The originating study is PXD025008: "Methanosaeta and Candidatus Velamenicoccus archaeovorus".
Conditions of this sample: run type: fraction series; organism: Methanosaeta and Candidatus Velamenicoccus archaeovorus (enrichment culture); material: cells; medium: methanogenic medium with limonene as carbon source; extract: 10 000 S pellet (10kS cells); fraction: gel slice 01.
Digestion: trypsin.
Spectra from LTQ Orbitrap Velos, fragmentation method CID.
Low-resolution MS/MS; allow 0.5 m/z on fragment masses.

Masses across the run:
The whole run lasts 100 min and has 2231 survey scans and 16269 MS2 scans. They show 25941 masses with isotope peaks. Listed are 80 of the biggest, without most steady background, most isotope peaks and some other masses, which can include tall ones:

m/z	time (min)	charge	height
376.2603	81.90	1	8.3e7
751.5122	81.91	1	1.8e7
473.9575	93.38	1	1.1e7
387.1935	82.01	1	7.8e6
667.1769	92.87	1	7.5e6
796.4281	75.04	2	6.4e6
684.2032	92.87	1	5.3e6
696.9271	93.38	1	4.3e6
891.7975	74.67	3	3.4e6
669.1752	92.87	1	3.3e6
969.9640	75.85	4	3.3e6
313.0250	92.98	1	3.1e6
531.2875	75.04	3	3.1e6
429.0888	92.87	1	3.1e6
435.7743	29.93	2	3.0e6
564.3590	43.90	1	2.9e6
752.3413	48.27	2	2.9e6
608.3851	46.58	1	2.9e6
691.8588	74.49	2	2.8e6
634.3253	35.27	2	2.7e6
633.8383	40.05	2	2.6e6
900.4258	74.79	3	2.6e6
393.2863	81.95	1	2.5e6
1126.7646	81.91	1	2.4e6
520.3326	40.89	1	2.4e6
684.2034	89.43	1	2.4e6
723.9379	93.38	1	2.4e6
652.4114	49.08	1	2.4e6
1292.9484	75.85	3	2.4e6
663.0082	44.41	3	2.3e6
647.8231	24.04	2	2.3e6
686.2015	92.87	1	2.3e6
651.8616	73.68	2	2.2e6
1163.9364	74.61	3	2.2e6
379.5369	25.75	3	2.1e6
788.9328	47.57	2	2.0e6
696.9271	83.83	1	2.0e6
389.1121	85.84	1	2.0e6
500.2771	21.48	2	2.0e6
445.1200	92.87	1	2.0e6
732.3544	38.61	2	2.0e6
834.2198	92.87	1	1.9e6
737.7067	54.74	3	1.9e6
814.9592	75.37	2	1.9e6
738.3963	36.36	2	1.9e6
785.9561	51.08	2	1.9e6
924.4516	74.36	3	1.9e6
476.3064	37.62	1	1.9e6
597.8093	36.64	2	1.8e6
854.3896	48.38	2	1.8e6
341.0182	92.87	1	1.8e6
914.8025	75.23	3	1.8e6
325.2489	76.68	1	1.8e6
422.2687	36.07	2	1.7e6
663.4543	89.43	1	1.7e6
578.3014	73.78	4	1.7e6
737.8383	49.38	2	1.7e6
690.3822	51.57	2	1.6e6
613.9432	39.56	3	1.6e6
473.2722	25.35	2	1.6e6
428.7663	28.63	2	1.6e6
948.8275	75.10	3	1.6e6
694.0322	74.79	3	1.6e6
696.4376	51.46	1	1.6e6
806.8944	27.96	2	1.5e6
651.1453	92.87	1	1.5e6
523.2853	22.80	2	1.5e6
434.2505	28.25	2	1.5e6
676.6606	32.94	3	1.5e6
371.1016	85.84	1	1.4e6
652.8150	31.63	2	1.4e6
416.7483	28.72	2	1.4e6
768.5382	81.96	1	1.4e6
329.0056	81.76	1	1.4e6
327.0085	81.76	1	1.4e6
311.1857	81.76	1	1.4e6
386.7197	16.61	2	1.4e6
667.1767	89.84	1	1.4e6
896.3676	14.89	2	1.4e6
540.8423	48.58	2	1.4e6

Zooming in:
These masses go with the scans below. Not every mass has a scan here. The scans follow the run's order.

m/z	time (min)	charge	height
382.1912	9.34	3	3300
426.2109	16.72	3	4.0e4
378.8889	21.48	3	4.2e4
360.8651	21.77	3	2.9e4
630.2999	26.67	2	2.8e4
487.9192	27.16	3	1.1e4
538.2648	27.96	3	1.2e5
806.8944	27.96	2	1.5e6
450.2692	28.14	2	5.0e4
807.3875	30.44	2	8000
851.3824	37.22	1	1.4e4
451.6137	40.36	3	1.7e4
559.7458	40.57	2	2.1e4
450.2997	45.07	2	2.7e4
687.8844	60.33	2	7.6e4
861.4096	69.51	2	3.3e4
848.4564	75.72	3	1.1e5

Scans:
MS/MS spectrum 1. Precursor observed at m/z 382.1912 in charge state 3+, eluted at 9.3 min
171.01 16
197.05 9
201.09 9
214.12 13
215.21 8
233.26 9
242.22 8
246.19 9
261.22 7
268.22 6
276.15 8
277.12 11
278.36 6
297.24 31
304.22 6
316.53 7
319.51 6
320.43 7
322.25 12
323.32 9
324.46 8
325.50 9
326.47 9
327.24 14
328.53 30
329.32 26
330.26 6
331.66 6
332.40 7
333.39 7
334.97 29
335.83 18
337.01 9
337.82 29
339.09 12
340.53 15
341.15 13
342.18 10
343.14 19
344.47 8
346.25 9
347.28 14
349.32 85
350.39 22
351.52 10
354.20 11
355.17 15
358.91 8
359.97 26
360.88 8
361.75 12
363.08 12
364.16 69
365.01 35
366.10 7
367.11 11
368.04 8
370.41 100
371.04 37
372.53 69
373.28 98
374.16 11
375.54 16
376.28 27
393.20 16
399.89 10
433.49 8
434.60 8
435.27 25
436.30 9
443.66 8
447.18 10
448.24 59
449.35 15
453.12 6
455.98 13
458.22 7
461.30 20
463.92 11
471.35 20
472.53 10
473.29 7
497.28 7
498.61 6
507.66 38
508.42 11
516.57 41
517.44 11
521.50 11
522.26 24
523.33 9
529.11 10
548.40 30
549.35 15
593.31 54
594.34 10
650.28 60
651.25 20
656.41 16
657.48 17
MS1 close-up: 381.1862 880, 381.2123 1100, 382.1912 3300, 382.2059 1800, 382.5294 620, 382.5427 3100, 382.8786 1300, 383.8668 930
Fragment ions: nothing assigned
Leading candidate: no peptide assigned

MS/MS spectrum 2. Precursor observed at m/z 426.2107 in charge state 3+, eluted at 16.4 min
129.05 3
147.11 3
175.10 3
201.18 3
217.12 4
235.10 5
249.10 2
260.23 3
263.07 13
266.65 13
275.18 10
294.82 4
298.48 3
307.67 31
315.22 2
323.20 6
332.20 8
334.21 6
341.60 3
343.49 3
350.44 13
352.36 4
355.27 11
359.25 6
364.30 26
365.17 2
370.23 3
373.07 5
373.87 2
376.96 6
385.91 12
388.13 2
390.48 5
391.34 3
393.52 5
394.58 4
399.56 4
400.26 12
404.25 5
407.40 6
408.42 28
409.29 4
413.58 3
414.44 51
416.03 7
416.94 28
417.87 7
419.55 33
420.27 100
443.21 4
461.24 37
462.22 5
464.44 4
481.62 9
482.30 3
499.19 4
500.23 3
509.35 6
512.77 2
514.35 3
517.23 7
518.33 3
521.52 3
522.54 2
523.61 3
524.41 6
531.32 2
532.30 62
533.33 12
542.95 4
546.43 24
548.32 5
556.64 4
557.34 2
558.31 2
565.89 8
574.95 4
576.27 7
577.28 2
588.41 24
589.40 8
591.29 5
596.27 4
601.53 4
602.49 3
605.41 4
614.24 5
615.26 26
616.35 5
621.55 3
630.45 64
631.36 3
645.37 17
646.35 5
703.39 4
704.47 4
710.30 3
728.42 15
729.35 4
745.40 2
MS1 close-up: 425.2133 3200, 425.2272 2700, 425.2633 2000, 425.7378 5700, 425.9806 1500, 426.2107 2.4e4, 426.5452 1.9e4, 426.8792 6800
Fragment ions: 147.11 is y1+; 332.20 is y3+; 461.24 is y4+; 532.30 is y5+; 266.65 is y5++; 645.37 is y6+; 388.13 is b3+; 517.23 is b4+; 745.40 is b6+; 307.67 is b5-H2O++; 364.30 is b6-H2O++; 420.27 is precursor-H2O+++; 462.22 is y4+ M+1; 518.33 is b4+ M+1; 533.33 is y5+ M+1; 646.35 is y6+ M+1
Leading candidate: QMKEDLAENAK
Posterior probability: 99%

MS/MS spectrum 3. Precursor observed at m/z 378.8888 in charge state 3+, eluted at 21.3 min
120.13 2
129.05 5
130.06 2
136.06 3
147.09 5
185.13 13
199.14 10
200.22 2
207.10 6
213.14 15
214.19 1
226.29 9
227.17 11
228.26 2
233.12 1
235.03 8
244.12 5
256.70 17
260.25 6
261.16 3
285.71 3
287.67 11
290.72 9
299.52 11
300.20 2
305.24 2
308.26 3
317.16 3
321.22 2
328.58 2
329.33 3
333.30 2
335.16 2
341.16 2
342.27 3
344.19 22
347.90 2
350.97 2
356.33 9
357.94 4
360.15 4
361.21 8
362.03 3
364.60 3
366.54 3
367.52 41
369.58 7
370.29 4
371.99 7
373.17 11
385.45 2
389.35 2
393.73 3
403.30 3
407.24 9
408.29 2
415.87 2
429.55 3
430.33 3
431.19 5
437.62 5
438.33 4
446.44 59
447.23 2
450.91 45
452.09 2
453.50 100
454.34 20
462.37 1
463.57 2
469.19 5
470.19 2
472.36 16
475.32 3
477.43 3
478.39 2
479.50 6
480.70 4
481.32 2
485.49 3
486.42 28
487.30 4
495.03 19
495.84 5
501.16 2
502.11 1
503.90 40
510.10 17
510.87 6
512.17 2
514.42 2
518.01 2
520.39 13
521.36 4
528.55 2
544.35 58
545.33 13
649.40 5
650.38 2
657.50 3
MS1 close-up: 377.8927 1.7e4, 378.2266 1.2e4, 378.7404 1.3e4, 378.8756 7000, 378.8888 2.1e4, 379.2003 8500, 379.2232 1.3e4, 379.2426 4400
Fragment ions: 147.09 is y1+; 260.25 is y2+; 407.24 is y3+; 520.39 is y4+; 649.40 is y5+; 446.44 is y7++; 503.90 is y8++; 244.12 is b2+; 226.29 is b2-H2O+; 227.17 is b2-NH3+; 495.03 is b8++ or y8-H2O++; 373.17 is precursor-H2O+++; 408.29 is y3+ M+1; 521.36 is y4+ M+1; 650.38 is y5+ M+1
Leading candidate: KDNKELFLK
Posterior probability: 99%

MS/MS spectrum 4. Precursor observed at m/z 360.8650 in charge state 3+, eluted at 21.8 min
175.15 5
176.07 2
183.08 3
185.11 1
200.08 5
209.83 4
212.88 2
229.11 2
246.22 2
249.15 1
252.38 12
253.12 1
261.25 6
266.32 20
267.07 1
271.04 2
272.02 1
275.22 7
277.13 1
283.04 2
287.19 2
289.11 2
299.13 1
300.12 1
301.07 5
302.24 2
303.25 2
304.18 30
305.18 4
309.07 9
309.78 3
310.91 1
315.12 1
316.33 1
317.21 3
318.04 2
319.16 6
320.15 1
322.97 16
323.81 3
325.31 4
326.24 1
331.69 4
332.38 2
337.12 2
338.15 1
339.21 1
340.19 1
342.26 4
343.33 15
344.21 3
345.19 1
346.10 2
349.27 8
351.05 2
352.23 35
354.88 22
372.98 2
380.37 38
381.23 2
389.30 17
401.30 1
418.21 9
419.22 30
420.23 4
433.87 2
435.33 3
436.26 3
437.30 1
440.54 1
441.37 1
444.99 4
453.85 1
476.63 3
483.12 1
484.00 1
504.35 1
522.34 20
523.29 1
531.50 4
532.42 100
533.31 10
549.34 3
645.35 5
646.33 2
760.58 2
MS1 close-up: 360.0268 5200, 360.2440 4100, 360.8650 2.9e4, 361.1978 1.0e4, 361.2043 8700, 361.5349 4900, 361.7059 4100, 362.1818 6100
Fragment ions: 175.15 is y1+; 304.18 is y2+; 419.22 is y3+; 532.42 is y4+; 645.35 is y5+; 200.08 is b2+; 436.26 is b4+; 549.34 is b5+; 275.22 is b5++; 331.69 is b6++; 389.30 is b7++; 183.08 is b2-NH3+; 319.16 is b3-H2O+; 418.21 is b4-H2O+; 266.32 is b5-H2O++; 380.37 is b7-H2O++; 322.97 is b6-H2O++ or y5++; 354.88 is precursor-H2O+++; 420.23 is y3+ M+1; 533.31 is y4+ M+1; 646.33 is y5+ M+1
Leading candidate: QAHVLLDER
Posterior probability: 99%

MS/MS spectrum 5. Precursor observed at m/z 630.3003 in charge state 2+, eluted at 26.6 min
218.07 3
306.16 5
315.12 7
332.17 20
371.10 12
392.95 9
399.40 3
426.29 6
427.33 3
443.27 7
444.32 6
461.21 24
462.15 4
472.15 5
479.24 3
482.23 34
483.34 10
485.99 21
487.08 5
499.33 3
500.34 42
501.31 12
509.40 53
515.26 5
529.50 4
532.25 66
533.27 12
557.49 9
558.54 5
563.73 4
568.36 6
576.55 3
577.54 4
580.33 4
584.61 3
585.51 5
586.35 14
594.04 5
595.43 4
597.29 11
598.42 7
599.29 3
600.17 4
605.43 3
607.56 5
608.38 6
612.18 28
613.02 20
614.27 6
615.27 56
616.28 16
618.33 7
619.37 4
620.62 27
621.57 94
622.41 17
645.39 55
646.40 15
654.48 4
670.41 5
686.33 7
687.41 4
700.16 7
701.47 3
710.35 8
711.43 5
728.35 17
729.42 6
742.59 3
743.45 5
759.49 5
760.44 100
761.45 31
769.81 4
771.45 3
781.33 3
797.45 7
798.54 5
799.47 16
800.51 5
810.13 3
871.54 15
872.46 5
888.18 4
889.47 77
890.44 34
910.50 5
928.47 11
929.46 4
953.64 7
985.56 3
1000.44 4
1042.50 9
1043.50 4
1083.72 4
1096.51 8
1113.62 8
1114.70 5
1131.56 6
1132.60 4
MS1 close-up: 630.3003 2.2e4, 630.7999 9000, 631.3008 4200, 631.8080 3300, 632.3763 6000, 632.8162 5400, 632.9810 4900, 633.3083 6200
Against scan 2, the neutral mass is about 17.02 Da lighter. Shared peaks include that scan's y3+, y4+, y5+ and y6+. Shifted by that mass: scan 2's b3+ to 371.10, b4+ to 500.34, b6+ to 728.35.
Fragment ions: 332.17 is y3+; 461.21 is y4+; 532.25 is y5+; 645.39 is y6+; 760.44 is y7+; 889.47 is y8+; 509.40 is y9++; 371.10 is b3+; 500.34 is b4+; 615.27 is b5+; 728.35 is b6+; 799.47 is b7+; 928.47 is b8+; 1042.50 is b9+; 1113.62 is b10+; 557.49 is b10++; 443.27 is y4-H2O+; 515.26 is y5-NH3+; 871.54 is y8-H2O+; 1131.56 is y10-NH3+; 482.23 is b4-H2O+; 597.29 is b5-H2O+; 710.35 is b6-H2O+; 781.33 is b7-H2O+; 910.50 is b8-H2O+; 1096.51 is b10-NH3+; 472.15 is a4+; 621.57 is precursor-H2O++; 462.15 is y4+ M+1; 483.34 is b4-H2O+ M+1; 501.31 is b4+ M+1; 533.27 is y5+ M+1; 616.28 is b5+ M+1; 646.40 is y6+ M+1; 729.42 is b6+ M+1; 761.45 is y7+ M+1; 800.51 is b7+ M+1; 890.44 is y8+ M+1; 929.46 is b8+ M+1; 1043.50 is b9+ M+1; 1114.70 is b10+ M+1; 1132.60 is y10-NH3+ M+1
Leading candidate: (pyro)-QMKEDLAENAK
Posterior probability: 99%

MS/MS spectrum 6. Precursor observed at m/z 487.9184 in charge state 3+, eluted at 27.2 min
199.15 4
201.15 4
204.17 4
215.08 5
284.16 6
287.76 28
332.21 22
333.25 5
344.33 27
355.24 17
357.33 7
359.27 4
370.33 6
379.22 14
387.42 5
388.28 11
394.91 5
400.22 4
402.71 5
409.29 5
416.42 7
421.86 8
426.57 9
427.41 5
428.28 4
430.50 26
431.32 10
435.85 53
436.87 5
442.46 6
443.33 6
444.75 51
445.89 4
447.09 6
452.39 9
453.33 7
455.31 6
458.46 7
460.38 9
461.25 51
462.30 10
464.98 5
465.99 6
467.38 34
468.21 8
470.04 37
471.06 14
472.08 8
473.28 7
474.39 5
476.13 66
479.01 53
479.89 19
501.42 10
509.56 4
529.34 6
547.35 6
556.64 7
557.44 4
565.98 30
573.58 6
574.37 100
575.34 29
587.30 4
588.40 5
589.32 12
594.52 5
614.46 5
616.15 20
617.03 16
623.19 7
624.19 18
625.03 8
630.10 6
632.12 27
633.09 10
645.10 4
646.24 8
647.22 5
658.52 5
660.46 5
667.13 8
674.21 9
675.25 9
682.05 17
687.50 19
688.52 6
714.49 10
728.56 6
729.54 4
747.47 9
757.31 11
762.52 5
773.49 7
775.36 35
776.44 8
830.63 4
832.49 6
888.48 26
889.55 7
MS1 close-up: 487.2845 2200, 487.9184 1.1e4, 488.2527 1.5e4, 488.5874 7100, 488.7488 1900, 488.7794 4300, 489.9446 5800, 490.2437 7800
Fragment ions: 204.17 is y2+; 332.21 is y4+; 461.25 is y5+; 574.37 is y6+; 687.50 is y7+; 344.33 is y7++; 682.05 is y13++; 215.08 is b2+; 674.21 is b6+; 775.36 is b7+; 388.28 is b7++; 888.48 is b8+; 444.75 is b8++; 501.42 is b9++; 565.98 is b10++; 379.22 is b7-H2O++; 435.85 is b8-H2O++; 462.30 is y5+ M+1; 575.34 is y6+ M+1; 688.52 is y7+ M+1; 776.44 is b7+ M+1
Leading candidate: VDKDDTTIIEGAGK
Posterior probability: 99%

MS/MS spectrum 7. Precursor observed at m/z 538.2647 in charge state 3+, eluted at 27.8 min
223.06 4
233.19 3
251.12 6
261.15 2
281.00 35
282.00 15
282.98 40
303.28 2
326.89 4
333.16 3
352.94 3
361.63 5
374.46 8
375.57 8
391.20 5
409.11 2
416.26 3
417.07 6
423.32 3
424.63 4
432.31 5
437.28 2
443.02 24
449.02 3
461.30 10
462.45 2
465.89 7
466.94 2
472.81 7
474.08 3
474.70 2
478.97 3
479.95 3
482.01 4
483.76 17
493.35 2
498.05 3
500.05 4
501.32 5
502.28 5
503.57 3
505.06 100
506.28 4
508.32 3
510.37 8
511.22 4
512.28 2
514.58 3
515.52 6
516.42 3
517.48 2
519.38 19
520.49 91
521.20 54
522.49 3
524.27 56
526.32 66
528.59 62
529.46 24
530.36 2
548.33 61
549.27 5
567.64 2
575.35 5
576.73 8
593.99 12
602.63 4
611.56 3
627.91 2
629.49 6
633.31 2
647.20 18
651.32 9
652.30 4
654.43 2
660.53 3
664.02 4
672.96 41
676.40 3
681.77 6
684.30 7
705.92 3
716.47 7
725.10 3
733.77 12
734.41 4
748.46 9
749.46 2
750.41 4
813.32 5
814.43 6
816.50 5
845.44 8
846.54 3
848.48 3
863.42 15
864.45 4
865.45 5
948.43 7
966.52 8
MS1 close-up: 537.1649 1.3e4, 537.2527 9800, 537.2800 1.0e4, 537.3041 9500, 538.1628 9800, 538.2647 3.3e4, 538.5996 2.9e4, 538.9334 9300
Fragment ions: 303.28 is y3+; 461.30 is y5+; 548.33 is y6+; 748.46 is y8+; 863.42 is y9+; 251.12 is b2+; 409.11 is b4+; 651.32 is b7+; 750.41 is b8+; 865.45 is b9+; 966.52 is b10+; 483.76 is b10++; 576.73 is b12++; 733.77 is b16++; 845.44 is y9-H2O+; 593.99 is y13-H2O++; 391.20 is b4-H2O+; 633.31 is b7-H2O+; 524.27 is b11-H2O++; 374.46 is y4+ or y8++; 462.45 is y5+ M+1; 549.27 is y6+ M+1; 652.30 is b7+ M+1; 749.46 is y8+ M+1; 846.54 is y9-H2O+ M+1; 864.45 is y9+ M+1
Leading candidate: YSSAGANVDTVSSAGVK
Posterior probability: 99%

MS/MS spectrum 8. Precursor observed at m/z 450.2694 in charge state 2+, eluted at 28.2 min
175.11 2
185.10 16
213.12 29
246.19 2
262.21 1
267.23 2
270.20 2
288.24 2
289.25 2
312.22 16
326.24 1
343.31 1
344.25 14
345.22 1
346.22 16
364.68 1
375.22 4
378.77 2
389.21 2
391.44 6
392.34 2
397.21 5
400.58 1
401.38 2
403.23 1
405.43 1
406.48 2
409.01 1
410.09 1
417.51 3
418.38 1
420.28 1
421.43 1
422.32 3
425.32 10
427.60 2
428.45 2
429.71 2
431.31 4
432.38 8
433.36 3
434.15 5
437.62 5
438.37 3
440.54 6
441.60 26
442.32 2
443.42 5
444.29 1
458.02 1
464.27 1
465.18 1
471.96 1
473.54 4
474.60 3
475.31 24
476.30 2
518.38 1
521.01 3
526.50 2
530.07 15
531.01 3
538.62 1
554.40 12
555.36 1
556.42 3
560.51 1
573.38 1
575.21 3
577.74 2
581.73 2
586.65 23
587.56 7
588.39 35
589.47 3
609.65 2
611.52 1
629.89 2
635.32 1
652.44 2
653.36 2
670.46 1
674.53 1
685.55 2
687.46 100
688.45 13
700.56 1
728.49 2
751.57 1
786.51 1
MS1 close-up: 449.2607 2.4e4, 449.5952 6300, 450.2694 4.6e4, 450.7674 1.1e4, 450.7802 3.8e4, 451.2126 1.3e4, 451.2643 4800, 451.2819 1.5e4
Fragment ions: 346.22 is y3+; 475.31 is y4+; 588.39 is y5+; 687.46 is y6+; 344.25 is y6++; 213.12 is b2+; 312.22 is b3+; 425.32 is b4+; 554.40 is b5+; 185.10 is a2+; 441.60 is precursor-H2O++; 476.30 is y4+ M+1; 555.36 is b5+ M+1; 589.47 is y5+ M+1; 688.45 is y6+ M+1
Leading candidate: LVVLEGNR
Posterior probability: 99%

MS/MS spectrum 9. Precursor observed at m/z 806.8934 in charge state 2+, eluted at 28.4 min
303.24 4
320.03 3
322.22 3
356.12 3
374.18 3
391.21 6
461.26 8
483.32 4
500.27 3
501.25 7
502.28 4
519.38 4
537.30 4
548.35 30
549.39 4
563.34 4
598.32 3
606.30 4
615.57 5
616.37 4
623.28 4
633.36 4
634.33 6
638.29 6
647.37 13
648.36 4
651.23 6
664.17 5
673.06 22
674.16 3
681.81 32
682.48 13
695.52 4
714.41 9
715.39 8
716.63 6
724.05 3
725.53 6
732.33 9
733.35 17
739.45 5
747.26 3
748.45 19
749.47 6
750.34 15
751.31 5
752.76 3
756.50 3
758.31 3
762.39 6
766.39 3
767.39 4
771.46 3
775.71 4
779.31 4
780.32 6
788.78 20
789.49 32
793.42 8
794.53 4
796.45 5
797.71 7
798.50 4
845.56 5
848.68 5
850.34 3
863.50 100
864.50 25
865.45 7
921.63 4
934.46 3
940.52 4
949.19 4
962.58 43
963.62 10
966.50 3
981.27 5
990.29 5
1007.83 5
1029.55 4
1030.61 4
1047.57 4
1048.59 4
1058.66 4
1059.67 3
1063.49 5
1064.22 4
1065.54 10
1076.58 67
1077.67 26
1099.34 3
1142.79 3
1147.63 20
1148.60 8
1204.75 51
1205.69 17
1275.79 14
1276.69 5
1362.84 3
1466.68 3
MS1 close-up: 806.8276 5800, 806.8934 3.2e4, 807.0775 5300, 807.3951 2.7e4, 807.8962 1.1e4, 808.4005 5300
The same neutral mass as scan 7, at another charge. Recurring here: that scan's b8+, b9+, b10+, y3+, y5+, y6+, y8+ and y9+.
Fragment ions: 303.24 is y3+; 374.18 is y4+; 461.26 is y5+; 548.35 is y6+; 647.37 is y7+; 748.45 is y8+; 863.50 is y9+; 962.58 is y10+; 1076.58 is y11+; 1147.63 is y12+; 1204.75 is y13+; 1275.79 is y14+; 681.81 is y15++; 537.30 is b6+; 651.23 is b7+; 750.34 is b8+; 865.45 is b9+; 966.50 is b10+; 1065.54 is b11+; 1466.68 is b16+; 845.56 is y9-H2O+; 1058.66 is y11-H2O+; 673.06 is y15-H2O++; 391.21 is b4-H2O+; 633.36 is b7-H2O+; 634.33 is b7-NH3+; 732.33 is b8-H2O+; 733.35 is b8-NH3+; 1047.57 is b11-H2O+; 1048.59 is b11-NH3+; 623.28 is a7+; 549.39 is y6+ M+1; 648.36 is y7+ M+1; 749.47 is y8+ M+1; 751.31 is b8+ M+1; 864.50 is y9+ M+1; 963.62 is y10+ M+1; 1059.67 is y11-H2O+ M+1; 1077.67 is y11+ M+1; 1148.60 is y12+ M+1; 1205.69 is y13+ M+1; 1276.69 is y14+ M+1
Leading candidate: YSSAGANVDTVSSAGVK
Posterior probability: 99%

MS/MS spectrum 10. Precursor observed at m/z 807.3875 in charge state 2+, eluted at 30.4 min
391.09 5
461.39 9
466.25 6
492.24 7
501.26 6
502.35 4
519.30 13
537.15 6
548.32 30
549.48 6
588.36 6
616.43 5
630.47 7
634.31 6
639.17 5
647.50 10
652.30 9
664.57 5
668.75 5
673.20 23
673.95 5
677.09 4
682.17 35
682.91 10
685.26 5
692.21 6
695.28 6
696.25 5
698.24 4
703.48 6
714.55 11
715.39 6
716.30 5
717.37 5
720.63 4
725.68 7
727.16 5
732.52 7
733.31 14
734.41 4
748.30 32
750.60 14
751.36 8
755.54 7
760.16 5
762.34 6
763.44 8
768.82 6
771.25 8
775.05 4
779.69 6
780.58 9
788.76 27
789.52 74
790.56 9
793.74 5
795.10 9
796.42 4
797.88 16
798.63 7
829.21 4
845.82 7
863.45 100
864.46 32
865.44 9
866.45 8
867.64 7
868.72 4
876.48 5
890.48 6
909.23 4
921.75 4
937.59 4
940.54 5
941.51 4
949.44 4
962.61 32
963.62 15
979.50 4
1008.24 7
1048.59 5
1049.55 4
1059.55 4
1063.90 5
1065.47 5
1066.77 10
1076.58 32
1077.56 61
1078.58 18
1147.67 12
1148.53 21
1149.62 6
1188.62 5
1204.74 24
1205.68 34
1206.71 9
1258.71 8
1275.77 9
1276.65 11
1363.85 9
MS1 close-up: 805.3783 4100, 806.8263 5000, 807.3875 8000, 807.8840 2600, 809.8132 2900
Compared with scan 7, the neutral mass is about 0.99 Da heavier. Shared peaks include that scan's y5+, y6+, y8+ and y9+.
Fragment ions: 461.39 is y5+; 548.32 is y6+; 647.50 is y7+; 748.30 is y8+; 863.45 is y9+; 962.61 is y10+; 1077.56 is y11+; 1148.53 is y12+; 1205.68 is y13+; 1276.65 is y14+; 1363.85 is y15+; 682.17 is y15++; 466.25 is b5+; 537.15 is b6+; 652.30 is b7+; 1059.55 is y11-H2O+; 1188.62 is y13-NH3+; 1258.71 is y14-H2O+; 391.09 is b4-H2O+; 519.30 is b6-H2O+; 634.31 is b7-H2O+; 733.31 is b8-H2O+; 949.44 is b10-H2O+; 1048.59 is b11-H2O+; 549.48 is y6+ M+1; 864.46 is y9+ M+1; 963.62 is y10+ M+1; 1078.58 is y11+ M+1; 1149.62 is y12+ M+1; 1206.71 is y13+ M+1
Leading candidate: YSSAGAN(deam)VDTVSSAGVK
Posterior probability: 98%

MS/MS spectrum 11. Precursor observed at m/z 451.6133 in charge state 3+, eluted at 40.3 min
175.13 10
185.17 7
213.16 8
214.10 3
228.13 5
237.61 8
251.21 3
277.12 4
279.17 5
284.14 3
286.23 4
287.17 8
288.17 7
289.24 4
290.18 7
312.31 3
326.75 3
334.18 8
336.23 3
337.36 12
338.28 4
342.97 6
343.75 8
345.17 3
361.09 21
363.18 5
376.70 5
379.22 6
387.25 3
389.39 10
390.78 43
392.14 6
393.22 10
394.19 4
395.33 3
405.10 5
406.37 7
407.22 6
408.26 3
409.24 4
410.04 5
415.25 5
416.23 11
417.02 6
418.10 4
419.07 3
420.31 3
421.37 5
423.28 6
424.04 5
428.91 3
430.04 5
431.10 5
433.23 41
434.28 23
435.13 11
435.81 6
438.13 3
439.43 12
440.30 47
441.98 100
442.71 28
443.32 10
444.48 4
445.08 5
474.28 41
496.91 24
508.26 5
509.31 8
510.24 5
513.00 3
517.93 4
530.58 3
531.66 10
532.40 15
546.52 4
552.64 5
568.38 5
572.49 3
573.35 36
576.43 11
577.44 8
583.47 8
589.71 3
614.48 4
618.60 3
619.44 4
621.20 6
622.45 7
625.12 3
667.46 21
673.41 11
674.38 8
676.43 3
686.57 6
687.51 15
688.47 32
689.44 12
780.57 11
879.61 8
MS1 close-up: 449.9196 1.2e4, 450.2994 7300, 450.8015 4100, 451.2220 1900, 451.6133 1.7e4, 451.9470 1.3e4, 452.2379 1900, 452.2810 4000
Fragment ions: 175.13 is y1+; 290.18 is y2+; 361.09 is y3+; 474.28 is y4+; 573.35 is y5+; 287.17 is y5++; 393.22 is y7++; 568.38 is b5+; 667.46 is b6+; 780.57 is b7+; 390.78 is b7++; 879.61 is b8+; 532.40 is b10++; 440.30 is b4+ or b8++; 496.91 is b9++ or y9-H2O++
Leading candidate: KLTPQVLVIADR
Posterior probability: 99%

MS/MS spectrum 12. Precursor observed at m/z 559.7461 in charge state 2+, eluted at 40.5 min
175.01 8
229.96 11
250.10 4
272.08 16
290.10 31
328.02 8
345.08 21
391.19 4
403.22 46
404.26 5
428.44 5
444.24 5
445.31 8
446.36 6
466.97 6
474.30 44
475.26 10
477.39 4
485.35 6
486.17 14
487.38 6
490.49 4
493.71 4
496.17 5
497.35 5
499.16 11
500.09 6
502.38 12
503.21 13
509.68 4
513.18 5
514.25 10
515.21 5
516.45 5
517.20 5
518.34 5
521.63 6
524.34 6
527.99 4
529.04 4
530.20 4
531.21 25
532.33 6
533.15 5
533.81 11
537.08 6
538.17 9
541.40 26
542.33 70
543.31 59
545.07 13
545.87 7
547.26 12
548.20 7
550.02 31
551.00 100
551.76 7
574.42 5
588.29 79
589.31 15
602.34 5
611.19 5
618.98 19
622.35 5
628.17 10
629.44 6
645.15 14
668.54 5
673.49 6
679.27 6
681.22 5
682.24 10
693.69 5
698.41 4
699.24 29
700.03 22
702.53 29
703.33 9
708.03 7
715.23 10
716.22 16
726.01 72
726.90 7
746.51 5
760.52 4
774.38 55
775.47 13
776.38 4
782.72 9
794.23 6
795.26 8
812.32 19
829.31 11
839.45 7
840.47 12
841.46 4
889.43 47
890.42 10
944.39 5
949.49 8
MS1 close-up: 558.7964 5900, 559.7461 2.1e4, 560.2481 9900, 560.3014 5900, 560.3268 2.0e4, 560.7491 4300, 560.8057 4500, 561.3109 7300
Fragment ions: 175.01 is y1+; 290.10 is y2+; 403.22 is y3+; 474.30 is y4+; 588.29 is y5+; 774.38 is y6+; 889.43 is y7+; 445.31 is y7++; 502.38 is y8++; 229.96 is b2+; 345.08 is b3+; 531.21 is b4+; 645.15 is b5+; 716.22 is b6+; 829.31 is b7+; 944.39 is b8+; 272.08 is y2-H2O+; 328.02 is b3-NH3+; 513.18 is b4-H2O+; 628.17 is b5-NH3+; 699.24 is b6-NH3+; 812.32 is b7-NH3+; 503.21 is a4+; 551.00 is precursor-H2O++; 404.26 is y3+ M+1; 475.26 is y4+ M+1; 532.33 is b4+ M+1; 589.31 is y5+ M+1; 775.47 is y6+ M+1; 890.42 is y7+ M+1
Leading candidate: DNDWNALDR
Posterior probability: 99%

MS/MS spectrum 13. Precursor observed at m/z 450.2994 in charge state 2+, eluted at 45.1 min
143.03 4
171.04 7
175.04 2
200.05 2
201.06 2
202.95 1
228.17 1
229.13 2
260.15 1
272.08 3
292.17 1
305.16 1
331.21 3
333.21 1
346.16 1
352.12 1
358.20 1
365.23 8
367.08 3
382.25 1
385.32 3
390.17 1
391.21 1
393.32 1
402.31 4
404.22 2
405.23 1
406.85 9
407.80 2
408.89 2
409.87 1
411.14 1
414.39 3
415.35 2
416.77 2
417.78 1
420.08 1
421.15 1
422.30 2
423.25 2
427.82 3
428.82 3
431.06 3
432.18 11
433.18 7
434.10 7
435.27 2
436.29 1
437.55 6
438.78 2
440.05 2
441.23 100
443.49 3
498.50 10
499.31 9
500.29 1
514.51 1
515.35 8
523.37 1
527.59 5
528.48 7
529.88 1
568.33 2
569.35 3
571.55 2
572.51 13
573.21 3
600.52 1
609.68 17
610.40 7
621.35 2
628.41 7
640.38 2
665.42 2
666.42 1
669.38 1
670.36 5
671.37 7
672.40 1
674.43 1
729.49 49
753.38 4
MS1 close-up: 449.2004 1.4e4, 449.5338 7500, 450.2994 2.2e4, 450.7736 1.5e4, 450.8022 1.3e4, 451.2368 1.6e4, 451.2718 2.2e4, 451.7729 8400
Fragment ions: 331.21 is y3+; 402.31 is y4+; 515.35 is y5+; 628.41 is y6+; 729.49 is y7+; 365.23 is y7++; 171.04 is b2+; 272.08 is b3+; 569.35 is b6+; 753.38 is b8+; 610.40 is y6-H2O+; 143.03 is a2+; 441.23 is precursor-H2O++
Leading candidate: AVTLIAALK
Posterior probability: 99%

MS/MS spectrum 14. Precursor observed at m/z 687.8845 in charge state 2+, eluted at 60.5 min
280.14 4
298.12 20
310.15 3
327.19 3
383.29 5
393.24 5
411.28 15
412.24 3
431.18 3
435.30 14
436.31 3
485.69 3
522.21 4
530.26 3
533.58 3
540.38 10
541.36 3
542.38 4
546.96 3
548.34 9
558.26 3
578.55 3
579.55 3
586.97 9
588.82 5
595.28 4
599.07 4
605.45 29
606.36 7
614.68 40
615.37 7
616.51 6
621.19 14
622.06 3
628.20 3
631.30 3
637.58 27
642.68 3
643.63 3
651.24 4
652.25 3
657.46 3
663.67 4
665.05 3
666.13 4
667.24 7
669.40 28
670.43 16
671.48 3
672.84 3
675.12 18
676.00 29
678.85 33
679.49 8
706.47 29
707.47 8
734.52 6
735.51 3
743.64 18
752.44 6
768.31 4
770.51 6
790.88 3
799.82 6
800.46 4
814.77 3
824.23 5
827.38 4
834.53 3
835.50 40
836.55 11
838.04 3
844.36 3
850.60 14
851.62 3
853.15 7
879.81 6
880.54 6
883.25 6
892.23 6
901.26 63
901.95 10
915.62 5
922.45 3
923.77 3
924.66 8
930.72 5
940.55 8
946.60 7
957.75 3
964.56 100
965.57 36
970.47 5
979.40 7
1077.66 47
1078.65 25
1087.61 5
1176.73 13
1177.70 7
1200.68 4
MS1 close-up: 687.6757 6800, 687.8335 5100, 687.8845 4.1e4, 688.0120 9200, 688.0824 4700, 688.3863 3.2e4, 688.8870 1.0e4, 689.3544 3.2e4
Fragment ions: 435.30 is y3+; 548.34 is y4+; 605.45 is y5+; 706.47 is y6+; 835.50 is y7+; 964.56 is y8+; 1077.66 is y9+; 1176.73 is y10+; 637.58 is y11++; 298.12 is b3+; 411.28 is b4+; 540.38 is b5+; 669.40 is b6+; 770.51 is b7+; 827.38 is b8+; 940.55 is b9+; 1087.61 is b10+; 1200.68 is b11+; 946.60 is y8-H2O+; 280.14 is b3-H2O+; 393.24 is b4-H2O+; 752.44 is b7-H2O+; 922.45 is b9-H2O+; 383.29 is a4+; 678.85 is precursor-H2O++; 412.24 is b4+ M+1; 436.31 is y3+ M+1; 541.36 is b5+ M+1; 606.36 is y5+ M+1; 707.47 is y6+ M+1; 836.55 is y7+ M+1; 965.57 is y8+ M+1; 1078.65 is y9+ M+1; 1177.70 is y10+ M+1
Leading candidate: TPVIEETGLFLR
Posterior probability: 99%

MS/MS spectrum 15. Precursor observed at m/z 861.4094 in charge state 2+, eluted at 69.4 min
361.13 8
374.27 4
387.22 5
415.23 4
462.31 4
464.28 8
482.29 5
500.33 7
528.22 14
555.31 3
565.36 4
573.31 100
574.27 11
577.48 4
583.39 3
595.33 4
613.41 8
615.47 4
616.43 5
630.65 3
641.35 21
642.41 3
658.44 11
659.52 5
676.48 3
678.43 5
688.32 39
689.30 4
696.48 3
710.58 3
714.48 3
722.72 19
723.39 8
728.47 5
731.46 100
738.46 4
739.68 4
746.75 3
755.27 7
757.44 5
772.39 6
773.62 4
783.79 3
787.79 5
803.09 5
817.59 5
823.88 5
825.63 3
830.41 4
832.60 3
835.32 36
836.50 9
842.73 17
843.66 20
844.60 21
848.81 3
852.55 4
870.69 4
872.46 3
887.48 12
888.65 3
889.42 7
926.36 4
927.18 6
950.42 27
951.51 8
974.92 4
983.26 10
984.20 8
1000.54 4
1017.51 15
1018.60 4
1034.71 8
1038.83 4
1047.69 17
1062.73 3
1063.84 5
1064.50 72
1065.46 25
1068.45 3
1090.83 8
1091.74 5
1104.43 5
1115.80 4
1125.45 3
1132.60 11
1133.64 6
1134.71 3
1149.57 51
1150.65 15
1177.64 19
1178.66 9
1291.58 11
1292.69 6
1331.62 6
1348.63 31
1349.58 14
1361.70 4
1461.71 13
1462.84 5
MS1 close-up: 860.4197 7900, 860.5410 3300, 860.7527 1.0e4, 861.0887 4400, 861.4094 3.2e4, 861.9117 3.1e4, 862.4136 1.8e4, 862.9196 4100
Fragment ions: 361.13 is y3+; 573.31 is y5+; 688.32 is y6+; 835.32 is y7+; 950.42 is y8+; 1064.50 is y9+; 1177.64 is y10+; 1291.58 is y11+; 1348.63 is y12+; 1461.71 is y13+; 731.46 is y13++; 374.27 is b3+; 658.44 is b6+; 772.39 is b7+; 887.48 is b8+; 1034.71 is b9+; 1149.57 is b10+; 1361.70 is b12+; 555.31 is y5-H2O+; 1331.62 is y12-NH3+; 528.22 is b5-NH3+; 641.35 is b6-NH3+; 1017.51 is b9-NH3+; 1132.60 is b10-NH3+; 574.27 is y5+ M+1; 642.41 is b6-NH3+ M+1; 659.52 is b6+ M+1; 689.30 is y6+ M+1; 836.50 is y7+ M+1; 888.65 is b8+ M+1; 951.51 is y8+ M+1; 1018.60 is b9-NH3+ M+1; 1065.46 is y9+ M+1; 1133.64 is b10-NH3+ M+1; 1150.65 is b10+ M+1; 1178.66 is y10+ M+1; 1292.69 is y11+ M+1; 1349.58 is y12+ M+1; 1462.84 is y13+ M+1
Leading candidate: FILGNLNDFDPDADR
Posterior probability: 99%

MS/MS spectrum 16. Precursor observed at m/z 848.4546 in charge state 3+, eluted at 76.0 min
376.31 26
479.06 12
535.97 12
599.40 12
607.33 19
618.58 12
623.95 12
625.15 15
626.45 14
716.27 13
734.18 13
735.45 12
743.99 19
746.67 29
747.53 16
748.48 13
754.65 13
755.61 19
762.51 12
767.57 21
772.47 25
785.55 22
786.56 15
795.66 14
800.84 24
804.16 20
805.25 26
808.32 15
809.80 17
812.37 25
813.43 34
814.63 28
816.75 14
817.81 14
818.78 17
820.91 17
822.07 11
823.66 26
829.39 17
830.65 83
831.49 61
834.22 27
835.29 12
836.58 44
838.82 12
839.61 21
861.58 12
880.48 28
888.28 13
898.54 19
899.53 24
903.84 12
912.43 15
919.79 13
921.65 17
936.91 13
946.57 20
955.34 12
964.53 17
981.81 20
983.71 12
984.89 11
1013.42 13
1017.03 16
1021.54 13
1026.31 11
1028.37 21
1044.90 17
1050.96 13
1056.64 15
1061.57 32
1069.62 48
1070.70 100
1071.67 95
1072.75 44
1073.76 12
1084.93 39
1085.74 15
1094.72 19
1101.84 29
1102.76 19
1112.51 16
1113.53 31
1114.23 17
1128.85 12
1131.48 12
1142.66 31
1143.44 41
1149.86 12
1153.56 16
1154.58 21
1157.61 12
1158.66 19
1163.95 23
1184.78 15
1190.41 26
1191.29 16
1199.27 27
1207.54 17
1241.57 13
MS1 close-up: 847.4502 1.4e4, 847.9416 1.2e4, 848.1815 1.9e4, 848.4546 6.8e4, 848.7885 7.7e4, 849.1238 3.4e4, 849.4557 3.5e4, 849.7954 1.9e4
Fragment ions: 376.31 is y4+; 618.58 is y6+; 946.57 is y9+; 1061.57 is y10+; 823.66 is y15++; 599.40 is b5+; 785.55 is b7+; 898.54 is b8+; 899.53 is b16++; 1028.37 is b18++; 1084.93 is b19++; 1113.53 is b20++; 1163.95 is b21++; 1199.27 is b22++
Leading candidate: IQDEISVITLELQDVTQELGTAK
Posterior probability: 99%

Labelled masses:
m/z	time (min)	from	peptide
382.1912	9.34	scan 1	unknown
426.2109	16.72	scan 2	QMKEDLAENAK
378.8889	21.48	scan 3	KDNKELFLK
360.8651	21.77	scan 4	QAHVLLDER
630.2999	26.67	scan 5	(pyro)-QMKEDLAENAK
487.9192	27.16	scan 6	VDKDDTTIIEGAGK
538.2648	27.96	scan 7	YSSAGANVDTVSSAGVK
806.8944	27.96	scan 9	YSSAGANVDTVSSAGVK
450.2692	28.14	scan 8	LVVLEGNR
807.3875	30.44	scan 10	YSSAGAN(deam)VDTVSSAGVK
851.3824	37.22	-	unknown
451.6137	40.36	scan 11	KLTPQVLVIADR
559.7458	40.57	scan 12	DNDWNALDR
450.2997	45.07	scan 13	AVTLIAALK
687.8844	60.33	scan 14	TPVIEETGLFLR
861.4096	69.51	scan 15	FILGNLNDFDPDADR
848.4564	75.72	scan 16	IQDEISVITLELQDVTQELGTAK